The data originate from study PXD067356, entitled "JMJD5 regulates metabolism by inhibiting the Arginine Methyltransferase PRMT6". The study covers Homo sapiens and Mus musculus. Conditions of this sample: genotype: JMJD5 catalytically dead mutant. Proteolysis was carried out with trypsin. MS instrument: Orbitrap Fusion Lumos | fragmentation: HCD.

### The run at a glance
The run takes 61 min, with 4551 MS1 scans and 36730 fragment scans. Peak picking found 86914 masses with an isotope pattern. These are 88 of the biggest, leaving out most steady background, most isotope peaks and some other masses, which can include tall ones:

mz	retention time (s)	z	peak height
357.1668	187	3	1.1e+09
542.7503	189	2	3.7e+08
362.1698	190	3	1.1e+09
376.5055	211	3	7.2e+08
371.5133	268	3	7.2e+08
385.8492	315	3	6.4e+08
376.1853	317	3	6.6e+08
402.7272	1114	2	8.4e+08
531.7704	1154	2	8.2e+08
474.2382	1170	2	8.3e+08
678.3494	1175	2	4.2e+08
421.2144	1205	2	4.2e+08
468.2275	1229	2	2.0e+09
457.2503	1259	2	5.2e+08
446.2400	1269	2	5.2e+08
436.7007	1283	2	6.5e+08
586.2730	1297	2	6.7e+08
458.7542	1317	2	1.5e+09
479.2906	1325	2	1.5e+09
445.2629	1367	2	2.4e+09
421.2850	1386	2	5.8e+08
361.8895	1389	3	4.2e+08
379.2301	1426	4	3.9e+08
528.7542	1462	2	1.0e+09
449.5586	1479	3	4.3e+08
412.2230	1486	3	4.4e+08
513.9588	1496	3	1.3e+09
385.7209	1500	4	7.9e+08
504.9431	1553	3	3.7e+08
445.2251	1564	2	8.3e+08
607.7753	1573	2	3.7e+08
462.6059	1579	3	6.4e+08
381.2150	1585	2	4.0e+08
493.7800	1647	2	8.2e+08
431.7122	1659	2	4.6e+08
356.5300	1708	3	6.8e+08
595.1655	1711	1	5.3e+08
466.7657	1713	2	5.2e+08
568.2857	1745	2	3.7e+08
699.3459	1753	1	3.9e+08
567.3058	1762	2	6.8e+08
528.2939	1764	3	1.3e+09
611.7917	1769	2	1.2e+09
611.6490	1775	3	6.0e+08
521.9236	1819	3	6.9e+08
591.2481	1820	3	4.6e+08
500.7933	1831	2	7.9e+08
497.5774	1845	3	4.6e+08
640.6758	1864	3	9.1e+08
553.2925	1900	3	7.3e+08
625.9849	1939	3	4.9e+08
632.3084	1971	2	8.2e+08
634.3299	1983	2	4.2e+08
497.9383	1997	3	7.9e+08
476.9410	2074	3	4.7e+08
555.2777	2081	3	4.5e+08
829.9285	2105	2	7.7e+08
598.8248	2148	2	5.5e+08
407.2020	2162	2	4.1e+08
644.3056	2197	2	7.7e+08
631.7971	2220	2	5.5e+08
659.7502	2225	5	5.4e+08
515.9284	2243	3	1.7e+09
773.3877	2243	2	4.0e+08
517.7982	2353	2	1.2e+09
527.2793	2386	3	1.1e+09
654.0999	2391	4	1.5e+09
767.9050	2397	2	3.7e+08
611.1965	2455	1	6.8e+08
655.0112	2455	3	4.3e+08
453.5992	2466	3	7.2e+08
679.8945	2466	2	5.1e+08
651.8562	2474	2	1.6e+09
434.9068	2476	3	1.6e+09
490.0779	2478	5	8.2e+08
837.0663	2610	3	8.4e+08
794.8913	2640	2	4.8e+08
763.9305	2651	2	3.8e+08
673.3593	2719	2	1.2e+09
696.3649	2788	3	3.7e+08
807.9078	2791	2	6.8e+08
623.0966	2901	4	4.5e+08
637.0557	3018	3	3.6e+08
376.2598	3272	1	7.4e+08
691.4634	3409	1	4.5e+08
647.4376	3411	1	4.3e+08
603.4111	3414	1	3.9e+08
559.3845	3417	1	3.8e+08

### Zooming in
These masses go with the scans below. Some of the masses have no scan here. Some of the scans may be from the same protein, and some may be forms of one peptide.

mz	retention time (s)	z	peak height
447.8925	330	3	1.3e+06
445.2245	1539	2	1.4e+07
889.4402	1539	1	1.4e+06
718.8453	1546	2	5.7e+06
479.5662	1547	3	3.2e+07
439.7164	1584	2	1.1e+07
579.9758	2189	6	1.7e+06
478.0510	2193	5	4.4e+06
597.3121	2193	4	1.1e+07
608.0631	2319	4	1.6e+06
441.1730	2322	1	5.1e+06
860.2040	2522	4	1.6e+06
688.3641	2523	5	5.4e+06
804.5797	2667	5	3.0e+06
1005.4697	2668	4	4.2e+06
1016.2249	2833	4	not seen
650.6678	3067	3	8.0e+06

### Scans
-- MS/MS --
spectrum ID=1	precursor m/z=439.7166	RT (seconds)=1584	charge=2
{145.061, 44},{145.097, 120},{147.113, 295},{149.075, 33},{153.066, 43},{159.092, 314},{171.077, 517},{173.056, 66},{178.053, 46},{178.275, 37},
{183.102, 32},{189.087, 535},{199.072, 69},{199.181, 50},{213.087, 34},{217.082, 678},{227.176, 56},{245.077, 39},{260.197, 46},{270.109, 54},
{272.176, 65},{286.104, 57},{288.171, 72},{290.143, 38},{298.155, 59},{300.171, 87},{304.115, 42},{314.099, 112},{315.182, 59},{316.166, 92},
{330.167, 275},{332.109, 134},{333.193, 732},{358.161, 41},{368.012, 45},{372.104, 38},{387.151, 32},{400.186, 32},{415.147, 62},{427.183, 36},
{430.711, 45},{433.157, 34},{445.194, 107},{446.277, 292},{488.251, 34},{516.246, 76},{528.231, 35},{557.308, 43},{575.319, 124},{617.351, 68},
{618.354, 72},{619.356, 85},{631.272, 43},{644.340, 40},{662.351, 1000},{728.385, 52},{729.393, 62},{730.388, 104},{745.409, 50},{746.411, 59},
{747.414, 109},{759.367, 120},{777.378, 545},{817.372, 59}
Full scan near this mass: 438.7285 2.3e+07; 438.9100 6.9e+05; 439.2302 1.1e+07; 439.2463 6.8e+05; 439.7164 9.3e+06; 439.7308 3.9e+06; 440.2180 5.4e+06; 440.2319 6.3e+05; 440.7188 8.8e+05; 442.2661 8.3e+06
Possible peptides:
1) TDSELWK, 0.99
Ions assigned:
y1	147.11
y2	333.19
y3	446.28
y4	575.32
y5	662.35
y6	777.38
b2	217.08
b3	304.12
b4	433.16
y2-H2O	315.18
y2-NH3	316.17
y4-H2O	557.31
y5-H2O	644.34
y6-H2O	759.37
b2-H2O	199.07
b3-H2O	286.10
b4-H2O	415.15
b5-H2O	528.23
a2	189.09
precursor-H2O^2+	430.71
LW-CO internal	272.18
LW internal	300.17
DSE-H2O internal	314.10
SEL internal	330.17
DSE internal	332.11
DSEL internal	445.19
SELW internal	516.25
Imm-W	159.09

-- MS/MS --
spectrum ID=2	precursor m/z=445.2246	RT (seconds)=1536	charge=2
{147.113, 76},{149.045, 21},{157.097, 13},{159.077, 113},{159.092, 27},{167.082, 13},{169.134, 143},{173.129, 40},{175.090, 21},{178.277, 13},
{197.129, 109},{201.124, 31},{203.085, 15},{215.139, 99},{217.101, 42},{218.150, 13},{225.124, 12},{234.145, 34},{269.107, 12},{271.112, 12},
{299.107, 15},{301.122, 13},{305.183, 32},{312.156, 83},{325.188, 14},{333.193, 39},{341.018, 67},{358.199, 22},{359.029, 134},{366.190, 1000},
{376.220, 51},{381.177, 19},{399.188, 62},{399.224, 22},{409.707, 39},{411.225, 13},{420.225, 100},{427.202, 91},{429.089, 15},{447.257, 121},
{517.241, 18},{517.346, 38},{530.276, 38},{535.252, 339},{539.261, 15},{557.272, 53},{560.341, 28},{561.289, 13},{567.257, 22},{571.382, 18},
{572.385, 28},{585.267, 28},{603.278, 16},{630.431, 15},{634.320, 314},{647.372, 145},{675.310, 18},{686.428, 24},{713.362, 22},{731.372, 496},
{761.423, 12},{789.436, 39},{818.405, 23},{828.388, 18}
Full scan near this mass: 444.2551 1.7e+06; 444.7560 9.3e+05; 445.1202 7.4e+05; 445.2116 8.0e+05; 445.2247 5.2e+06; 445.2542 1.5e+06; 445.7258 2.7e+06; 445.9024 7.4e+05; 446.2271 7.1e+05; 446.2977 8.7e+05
Possible peptides:
1) ASPVDSWK, 0.99
Ions assigned:
y1	147.11
y2	333.19
y3	420.23
y4	535.25
y5	634.32
y6	731.37
y6^2+	366.19
y7	818.41
y7^2+	409.71
b2	159.08
y4-H2O	517.24
y6-H2O	713.36
PV-CO internal	169.13
PV internal	197.13
PVD internal	312.16
SPVD internal	399.19
PVDSW internal	585.27
Imm-W	159.09

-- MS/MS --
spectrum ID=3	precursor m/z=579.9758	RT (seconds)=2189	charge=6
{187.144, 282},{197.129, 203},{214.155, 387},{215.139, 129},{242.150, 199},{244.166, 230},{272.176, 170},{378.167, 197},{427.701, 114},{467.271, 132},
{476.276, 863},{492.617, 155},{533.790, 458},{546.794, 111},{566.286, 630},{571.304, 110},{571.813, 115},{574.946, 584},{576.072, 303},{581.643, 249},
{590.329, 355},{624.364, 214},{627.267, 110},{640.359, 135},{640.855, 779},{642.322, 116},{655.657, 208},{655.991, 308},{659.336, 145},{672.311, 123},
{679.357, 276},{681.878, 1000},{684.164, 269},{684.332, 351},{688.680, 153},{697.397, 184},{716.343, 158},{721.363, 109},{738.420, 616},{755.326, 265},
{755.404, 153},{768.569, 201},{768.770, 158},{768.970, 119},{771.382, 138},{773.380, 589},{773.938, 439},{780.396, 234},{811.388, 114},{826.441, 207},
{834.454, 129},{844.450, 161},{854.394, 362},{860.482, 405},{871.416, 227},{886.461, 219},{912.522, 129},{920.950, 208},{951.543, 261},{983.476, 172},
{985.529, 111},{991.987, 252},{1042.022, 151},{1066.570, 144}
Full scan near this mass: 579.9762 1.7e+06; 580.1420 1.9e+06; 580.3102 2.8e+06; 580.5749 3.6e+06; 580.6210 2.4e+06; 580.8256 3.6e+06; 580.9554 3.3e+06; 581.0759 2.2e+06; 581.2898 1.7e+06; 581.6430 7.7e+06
Possible peptides:
1) QLPERNLTSASNPNHPPEVLTLDPTLHMKPK, 0.90
Ions assigned:
y2	244.17
y5	640.36
y8	951.54
y8^2+	476.28
y9	1066.57
y9^2+	533.79
y10^2+	590.33
y11^2+	640.86
y12^2+	697.40
b2	242.15
b18^2+	991.99
y8-H2O^2+	467.27
y13-NH3^2+	738.42
b6-NH3	721.36
b7-NH3	834.45
b10-H2O^2+	546.79
b18-NH3^2+	983.48
a2	214.16
PNHPPE internal	672.31

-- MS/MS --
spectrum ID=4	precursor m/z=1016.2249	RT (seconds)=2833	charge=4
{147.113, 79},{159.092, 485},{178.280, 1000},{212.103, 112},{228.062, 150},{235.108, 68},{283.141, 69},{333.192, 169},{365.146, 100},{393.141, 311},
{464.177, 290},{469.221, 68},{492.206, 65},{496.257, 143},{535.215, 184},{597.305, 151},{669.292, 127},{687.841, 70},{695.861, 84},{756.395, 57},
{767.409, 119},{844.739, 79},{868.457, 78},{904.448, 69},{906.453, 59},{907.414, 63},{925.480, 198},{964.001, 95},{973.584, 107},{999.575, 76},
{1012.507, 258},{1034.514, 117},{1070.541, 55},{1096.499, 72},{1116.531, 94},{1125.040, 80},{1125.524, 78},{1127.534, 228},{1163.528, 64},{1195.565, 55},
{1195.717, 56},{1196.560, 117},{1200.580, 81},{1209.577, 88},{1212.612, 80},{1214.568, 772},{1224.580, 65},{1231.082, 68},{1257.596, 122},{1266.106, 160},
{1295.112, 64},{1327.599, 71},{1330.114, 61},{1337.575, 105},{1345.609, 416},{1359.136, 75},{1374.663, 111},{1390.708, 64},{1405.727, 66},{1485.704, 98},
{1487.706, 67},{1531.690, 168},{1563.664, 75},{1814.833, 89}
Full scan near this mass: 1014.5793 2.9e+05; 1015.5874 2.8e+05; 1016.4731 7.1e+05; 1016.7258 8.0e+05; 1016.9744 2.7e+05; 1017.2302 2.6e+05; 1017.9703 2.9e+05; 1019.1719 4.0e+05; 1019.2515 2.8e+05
Possible peptides:
1) [+43.0058]-SDFAAATHPRAFYLSKPDETPNAWMSDSGTGLTYWK, 0.40
Ions assigned:
y1	147.11
y2	333.19
y3	496.26
y4	597.31
y6	767.41
y7	868.46
y8	925.48
y9	1012.51
y10	1127.53
y11	1214.57
y12	1345.61
y13	1531.69
y16^2+	907.41
b3	393.14
b4	464.18
b5	535.22
b20^2+	1125.04
b23^2+	1266.11
b24^2+	1359.14
y11-H2O	1196.56
y12-H2O	1327.60
b2-H2O	228.06
b20-NH3^2+	1116.53
b23-NH3^2+	1257.60
a3	365.15
PN internal	212.10
PNA internal	283.14
PNAW internal	469.22
Imm-W	159.09

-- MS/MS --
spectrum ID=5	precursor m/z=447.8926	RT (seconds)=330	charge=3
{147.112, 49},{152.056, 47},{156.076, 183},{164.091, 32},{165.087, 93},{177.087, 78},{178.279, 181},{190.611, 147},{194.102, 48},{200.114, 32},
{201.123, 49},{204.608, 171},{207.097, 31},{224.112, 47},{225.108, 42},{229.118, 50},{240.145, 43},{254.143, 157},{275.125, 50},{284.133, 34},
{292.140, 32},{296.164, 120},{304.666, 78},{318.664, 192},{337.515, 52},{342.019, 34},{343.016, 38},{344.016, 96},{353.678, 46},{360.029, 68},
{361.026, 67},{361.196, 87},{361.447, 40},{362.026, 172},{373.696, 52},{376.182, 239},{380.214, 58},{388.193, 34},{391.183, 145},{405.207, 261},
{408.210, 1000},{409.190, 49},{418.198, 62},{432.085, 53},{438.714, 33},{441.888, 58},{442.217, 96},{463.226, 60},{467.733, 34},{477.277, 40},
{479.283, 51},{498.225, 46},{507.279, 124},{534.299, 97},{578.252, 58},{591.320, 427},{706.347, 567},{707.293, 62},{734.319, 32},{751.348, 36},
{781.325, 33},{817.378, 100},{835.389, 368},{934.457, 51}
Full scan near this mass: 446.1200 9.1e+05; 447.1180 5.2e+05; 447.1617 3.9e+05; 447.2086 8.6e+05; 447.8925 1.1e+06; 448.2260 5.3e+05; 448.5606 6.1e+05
Possible peptides:
1) [+43.0058]-RAHVEDGGSRSK, 0.85
Ions assigned:
y1	147.11
y4	477.28
y5	534.30
y6	591.32
y6^2+	296.16
y7	706.35
y7^2+	353.68
y8	835.39
y8^2+	418.20
y9	934.46
y9^2+	467.73
b1	200.11
b3	408.21
b3^2+	204.61
b4	507.28
b4^2+	254.14
b5^2+	318.66
b6	751.35
y8-H2O	817.38
y8-H2O^2+	409.19
b3-NH3	391.18
b6-NH3	734.32
a3	380.21
a4	479.28
precursor-H2O^3+	441.89
precursor-NH3^3+	442.22
VE-CO internal	201.12
VE internal	229.12
GSRS internal	388.19

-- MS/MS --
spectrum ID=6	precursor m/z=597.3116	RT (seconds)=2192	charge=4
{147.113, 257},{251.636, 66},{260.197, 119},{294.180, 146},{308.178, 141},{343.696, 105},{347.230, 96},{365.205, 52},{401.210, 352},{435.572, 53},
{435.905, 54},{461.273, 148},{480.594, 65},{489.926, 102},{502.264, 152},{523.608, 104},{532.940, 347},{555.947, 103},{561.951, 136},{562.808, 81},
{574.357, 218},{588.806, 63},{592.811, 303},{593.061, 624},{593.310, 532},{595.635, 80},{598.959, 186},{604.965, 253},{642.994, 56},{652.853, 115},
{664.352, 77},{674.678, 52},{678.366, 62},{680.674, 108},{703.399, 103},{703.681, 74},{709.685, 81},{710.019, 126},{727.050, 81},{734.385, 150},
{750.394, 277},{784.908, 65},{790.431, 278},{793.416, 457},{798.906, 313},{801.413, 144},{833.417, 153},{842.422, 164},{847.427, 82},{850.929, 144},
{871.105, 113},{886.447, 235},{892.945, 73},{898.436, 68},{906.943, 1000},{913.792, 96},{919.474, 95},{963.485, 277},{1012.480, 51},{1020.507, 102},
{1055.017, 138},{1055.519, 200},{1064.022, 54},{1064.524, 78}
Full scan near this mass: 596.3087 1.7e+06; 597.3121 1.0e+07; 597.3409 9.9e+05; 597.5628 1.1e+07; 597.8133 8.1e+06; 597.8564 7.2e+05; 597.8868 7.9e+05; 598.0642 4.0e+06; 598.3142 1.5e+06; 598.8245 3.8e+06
Possible peptides:
1) HARHIADLRAYYESEINSLK, 0.99
Ions assigned:
y1	147.11
y2	260.20
y3	347.23
y4	461.27
y5	574.36
y6	703.40
y7	790.43
y8	919.47
y13^2+	793.42
y14^2+	850.93
y15^2+	886.45
y17^3+	674.68
y19^3+	750.39
b3	365.21
b4	502.26
b4^2+	251.64
b5^2+	308.18
b6^2+	343.70
b7	801.41
b7^2+	401.21
b11^2+	652.85
b11^3+	435.57
b12^2+	734.39
b12^3+	489.93
b13^2+	798.91
b13^3+	532.94
b14^2+	842.42
b14^3+	561.95
b15^2+	906.94
b15^3+	604.97
b16^2+	963.49
b17^2+	1020.51
b17^3+	680.67
b18^2+	1064.02
b18^3+	709.69
y9-H2O	1064.52
y13-NH3^2+	784.91
b10-NH3^2+	562.81
b14-H2O^2+	833.42
b15-NH3^2+	898.44
b18-H2O^2+	1055.02
b18-NH3^2+	1055.52
precursor-H2O^4+	592.81
precursor-NH3^4+	593.06
b11^3+ 13C	435.91
precursor-NH3^4+ 13C	593.31
b18^3+ 13C	710.02

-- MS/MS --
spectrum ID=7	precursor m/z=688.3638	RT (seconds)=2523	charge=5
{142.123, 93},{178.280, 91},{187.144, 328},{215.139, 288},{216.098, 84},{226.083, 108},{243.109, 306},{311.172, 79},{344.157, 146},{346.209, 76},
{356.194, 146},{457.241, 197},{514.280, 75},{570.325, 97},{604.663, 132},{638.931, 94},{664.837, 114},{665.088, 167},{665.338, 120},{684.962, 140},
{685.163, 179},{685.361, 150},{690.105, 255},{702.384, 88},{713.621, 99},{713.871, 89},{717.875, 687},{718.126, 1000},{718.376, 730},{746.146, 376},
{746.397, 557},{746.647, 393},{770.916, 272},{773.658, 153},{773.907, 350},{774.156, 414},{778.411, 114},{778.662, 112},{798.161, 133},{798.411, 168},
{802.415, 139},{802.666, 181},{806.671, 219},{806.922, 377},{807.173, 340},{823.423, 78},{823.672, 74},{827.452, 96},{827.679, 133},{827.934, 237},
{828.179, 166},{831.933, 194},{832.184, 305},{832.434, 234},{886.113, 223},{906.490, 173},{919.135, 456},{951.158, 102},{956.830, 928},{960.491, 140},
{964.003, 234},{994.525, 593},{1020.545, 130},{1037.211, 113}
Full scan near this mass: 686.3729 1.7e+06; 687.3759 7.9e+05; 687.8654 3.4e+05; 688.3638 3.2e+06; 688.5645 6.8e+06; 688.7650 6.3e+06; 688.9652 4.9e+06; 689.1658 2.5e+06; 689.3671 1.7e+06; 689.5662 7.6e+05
Possible peptides:
1) ITNQILVDRC[+57.0215]GQLDSALHEATSRVRTLENK, 0.90
Ions assigned:
y12^2+	702.38
y13^2+	770.92
y13^3+	514.28
y14^2+	827.45
y16^2+	906.49
y16^3+	604.66
y17^2+	964.00
y18^2+	1020.55
y23^3+	886.11
y24^3+	919.14
y25^3+	956.83
y26^3+	994.53
y27^3+	1037.21
b2	215.14
b4	457.24
b5	570.33
b3-H2O	311.17
a2	187.14
precursor-NH3^5+	684.96
TNQ internal	344.16
NQI internal	356.19
precursor-NH3^5+ 13C	685.16
precursor-NH3^5+ 13C2	685.36

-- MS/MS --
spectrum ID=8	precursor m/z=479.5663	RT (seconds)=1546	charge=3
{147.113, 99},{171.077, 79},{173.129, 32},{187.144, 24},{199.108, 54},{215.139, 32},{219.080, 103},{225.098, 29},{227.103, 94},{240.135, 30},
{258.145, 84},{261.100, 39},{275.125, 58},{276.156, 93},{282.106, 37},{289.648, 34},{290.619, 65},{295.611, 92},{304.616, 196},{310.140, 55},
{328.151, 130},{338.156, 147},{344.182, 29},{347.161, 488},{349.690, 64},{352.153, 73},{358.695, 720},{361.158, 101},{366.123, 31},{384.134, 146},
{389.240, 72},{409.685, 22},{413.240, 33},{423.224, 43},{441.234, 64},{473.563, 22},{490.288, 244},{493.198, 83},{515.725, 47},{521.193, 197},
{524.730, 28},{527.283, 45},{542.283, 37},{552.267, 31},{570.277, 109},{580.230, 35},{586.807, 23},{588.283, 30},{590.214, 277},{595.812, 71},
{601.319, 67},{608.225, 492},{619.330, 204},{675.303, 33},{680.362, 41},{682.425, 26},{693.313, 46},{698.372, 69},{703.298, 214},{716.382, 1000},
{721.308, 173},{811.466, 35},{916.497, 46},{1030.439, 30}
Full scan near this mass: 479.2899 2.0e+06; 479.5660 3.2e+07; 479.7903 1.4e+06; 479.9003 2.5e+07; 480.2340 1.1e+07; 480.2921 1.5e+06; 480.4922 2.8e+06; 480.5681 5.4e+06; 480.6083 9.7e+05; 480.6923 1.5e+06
Possible peptides:
1) DMHHSLPETLEK, 0.99
Ions assigned:
y1	147.11
y2	276.16
y3	389.24
y4	490.29
y5	619.33
y6	716.38
y6^2+	358.70
y8	916.50
y9^2+	527.28
y10^2+	595.81
b3	384.13
b4	521.19
b4^2+	261.10
b5	608.23
b5^2+	304.62
b6	721.31
b6^2+	361.16
b7^2+	409.69
b9^2+	524.73
y2-H2O	258.15
y5-H2O	601.32
y6-H2O	698.37
y6-H2O^2+	349.69
y10-H2O^2+	586.81
b3-H2O	366.12
b5-H2O	590.21
b5-H2O^2+	295.61
b6-H2O	703.30
b6-H2O^2+	352.15
b9-H2O	1030.44
b9-H2O^2+	515.73
a2	219.08
a4	493.20
a5	580.23
a6	693.31
precursor-H2O^3+	473.56
TL-CO internal	187.14
PE-CO internal	199.11
TL internal	215.14
HS internal	225.10
PE internal	227.10
HH internal	275.13
PET-H2O internal	310.14
PET internal	328.15
ETL internal	344.18
LPET internal	441.23
PETLE internal	570.28

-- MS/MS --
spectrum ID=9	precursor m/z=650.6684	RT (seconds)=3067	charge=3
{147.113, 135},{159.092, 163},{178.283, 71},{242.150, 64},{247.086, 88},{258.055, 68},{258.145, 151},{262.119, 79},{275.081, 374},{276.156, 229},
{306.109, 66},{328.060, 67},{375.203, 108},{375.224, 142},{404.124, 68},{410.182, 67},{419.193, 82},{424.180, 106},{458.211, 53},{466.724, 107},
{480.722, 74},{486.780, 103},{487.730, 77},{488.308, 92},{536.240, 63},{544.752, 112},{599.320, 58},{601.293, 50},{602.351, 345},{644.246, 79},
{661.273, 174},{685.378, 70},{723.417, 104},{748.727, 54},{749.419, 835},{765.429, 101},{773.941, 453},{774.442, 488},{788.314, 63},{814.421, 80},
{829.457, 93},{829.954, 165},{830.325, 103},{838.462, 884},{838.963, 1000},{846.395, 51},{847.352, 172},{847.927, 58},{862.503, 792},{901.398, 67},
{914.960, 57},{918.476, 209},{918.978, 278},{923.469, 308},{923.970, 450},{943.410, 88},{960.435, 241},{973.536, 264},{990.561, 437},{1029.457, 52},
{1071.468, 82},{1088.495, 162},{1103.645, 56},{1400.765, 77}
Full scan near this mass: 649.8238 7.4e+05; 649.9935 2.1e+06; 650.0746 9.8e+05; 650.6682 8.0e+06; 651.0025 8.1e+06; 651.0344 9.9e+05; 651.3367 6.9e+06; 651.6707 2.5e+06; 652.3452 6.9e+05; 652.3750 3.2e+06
Possible peptides:
1) NC[+57.0215]ETRWLQLFNLVEK, 0.99
Ions assigned:
y1	147.11
y2	276.16
y3	375.22
y4	488.31
y5	602.35
y6	749.42
y7	862.50
y8	990.56
y9	1103.65
y11^2+	723.42
y12^2+	773.94
y13^2+	838.46
y14^2+	918.48
b2	275.08
b3	404.12
b5	661.27
b6	847.35
b6^2+	424.18
b7	960.44
b7^2+	480.72
b8	1088.50
b8^2+	544.75
b9^2+	601.29
y2-H2O	258.15
y8-NH3	973.54
y8-H2O^2+	486.78
y12-NH3^2+	765.43
y13-H2O^2+	829.46
y13-NH3^2+	829.95
b2-NH3	258.06
b5-NH3	644.25
b6-NH3	830.33
b7-NH3	943.41
b8-NH3	1071.47
b8-NH3^2+	536.24
a2	247.09
LQ internal	242.15
FN internal	262.12
LFN internal	375.20
Imm-W	159.09
y12^2+ 13C	774.44
y13^2+ 13C	838.96
y14^2+ 13C	918.98

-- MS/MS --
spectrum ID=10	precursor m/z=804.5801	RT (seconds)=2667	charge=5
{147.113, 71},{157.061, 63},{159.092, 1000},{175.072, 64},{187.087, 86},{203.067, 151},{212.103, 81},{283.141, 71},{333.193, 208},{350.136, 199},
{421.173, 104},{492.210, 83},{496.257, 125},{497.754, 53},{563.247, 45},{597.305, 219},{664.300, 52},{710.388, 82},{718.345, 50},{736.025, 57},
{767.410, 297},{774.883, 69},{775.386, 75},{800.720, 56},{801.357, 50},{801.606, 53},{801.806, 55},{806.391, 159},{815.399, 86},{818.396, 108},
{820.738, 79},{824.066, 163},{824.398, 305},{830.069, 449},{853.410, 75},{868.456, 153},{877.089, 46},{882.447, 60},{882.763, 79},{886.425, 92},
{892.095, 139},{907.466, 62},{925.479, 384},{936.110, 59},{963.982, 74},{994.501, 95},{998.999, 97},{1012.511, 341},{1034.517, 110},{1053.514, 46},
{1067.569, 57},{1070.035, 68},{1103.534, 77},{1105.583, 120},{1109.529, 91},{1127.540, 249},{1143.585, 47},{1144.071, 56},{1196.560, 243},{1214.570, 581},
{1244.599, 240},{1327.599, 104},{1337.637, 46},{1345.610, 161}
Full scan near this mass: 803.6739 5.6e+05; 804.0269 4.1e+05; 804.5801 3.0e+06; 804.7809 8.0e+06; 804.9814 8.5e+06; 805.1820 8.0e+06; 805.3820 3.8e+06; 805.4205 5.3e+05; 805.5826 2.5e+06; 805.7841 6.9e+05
Possible peptides:
1) SDFAAATHPRAFYLSKPDETPNAWMSDSGTGLTYWK, 0.99
Ions assigned:
y1	147.11
y2	333.19
y3	496.26
y4	597.31
y5	710.39
y6	767.41
y7	868.46
y8	925.48
y9	1012.51
y10	1127.54
y11	1214.57
y12	1345.61
b2	203.07
b3	350.14
b4	421.17
b5	492.21
b6	563.25
b7	664.30
b8	801.36
b13^2+	718.35
b14^2+	774.88
b15^2+	818.40
b16^2+	882.45
b20^2+	1103.53
b20^3+	736.03
b22^3+	806.39
b23^2+	1244.60
b23^3+	830.07
b24^2+	1337.64
b24^3+	892.10
y8-H2O	907.47
y9-H2O	994.50
y9-H2O^2+	497.75
y10-H2O	1109.53
y11-H2O	1196.56
y12-H2O	1327.60
a2	175.07
PN internal	212.10
PNA internal	283.14
Imm-W	159.09
b14^2+ 13C	775.39

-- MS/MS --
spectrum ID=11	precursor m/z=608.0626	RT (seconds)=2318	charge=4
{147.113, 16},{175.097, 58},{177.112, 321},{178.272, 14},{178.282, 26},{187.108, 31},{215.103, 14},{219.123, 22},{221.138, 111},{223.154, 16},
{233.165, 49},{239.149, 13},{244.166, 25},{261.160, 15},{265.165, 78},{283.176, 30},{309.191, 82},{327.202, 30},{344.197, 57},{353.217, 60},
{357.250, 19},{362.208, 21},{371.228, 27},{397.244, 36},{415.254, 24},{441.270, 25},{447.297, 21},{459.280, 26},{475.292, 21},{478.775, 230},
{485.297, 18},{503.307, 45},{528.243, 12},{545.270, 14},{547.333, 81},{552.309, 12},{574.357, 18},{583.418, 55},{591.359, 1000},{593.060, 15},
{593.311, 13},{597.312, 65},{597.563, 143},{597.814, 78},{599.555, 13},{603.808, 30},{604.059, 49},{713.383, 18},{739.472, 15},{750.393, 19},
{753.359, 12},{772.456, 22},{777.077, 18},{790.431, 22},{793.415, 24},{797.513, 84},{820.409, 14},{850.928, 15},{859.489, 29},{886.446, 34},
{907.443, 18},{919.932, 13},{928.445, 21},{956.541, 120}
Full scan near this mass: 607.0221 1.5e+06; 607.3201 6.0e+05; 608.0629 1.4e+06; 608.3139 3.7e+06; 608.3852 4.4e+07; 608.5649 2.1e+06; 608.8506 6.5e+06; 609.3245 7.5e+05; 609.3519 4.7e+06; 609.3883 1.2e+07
Possible peptides:
1) [+43.0058]-HARHIADLRAYYESEINSLK, 0.35
Ions assigned:
y1	147.11
y5	574.36
y7	790.43
y13^2+	793.42
y14^2+	850.93
y15^2+	886.45
y19^3+	750.39
b4	545.27
b13^2+	820.41
b15^2+	928.45
b4-NH3	528.24
b15-NH3^2+	919.93
precursor-NH3^4+	603.81
precursor-NH3^4+ 13C	604.06

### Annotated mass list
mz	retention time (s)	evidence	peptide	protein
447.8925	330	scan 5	[+43.0058]-RAHVEDGGSRSK	MPHOSPH9
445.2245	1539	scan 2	ASPVDSWK	MPHOSPH9
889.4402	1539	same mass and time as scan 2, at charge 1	ASPVDSWK	MPHOSPH9
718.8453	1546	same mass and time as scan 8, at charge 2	DMHHSLPETLEK	MPHOSPH9
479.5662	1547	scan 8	DMHHSLPETLEK	MPHOSPH9
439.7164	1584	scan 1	TDSELWK	MPHOSPH9
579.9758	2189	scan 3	QLPERNLTSASNPNHPPEVLTLDPTLHMKPK	MPHOSPH9
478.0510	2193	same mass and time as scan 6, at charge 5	HARHIADLRAYYESEINSLK	MPHOSPH9
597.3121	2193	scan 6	HARHIADLRAYYESEINSLK	MPHOSPH9
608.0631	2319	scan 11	[+43.0058]-HARHIADLRAYYESEINSLK (only a guess)	MPHOSPH9, if the peptide is right
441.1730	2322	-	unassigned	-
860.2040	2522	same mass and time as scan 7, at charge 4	ITNQILVDRC[+57.0215]GQLDSALHEATSRVRTLENK	MPHOSPH9
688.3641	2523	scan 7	ITNQILVDRC[+57.0215]GQLDSALHEATSRVRTLENK	MPHOSPH9
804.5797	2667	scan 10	SDFAAATHPRAFYLSKPDETPNAWMSDSGTGLTYWK	MPHOSPH9
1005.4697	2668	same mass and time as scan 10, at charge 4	SDFAAATHPRAFYLSKPDETPNAWMSDSGTGLTYWK	MPHOSPH9
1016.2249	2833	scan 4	[+43.0058]-SDFAAATHPRAFYLSKPDETPNAWMSDSGTGLTYWK (only a guess)	MPHOSPH9, if the peptide is right
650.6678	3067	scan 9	NC[+57.0215]ETRWLQLFNLVEK	MPHOSPH9

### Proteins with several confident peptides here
- Scans 1, 2, 3, 5, 6, 7, 8, 9 and 10: 9 peptides of M-phase phosphoprotein 9 (MPHOSPH9, Q99550). These scans cover residues 77-98, 308-319, 333-368, 373-384, 423-453, 515-522, 603-622 and 638-667 of its 1183 residues. Scans 4 and 11 may belong here too.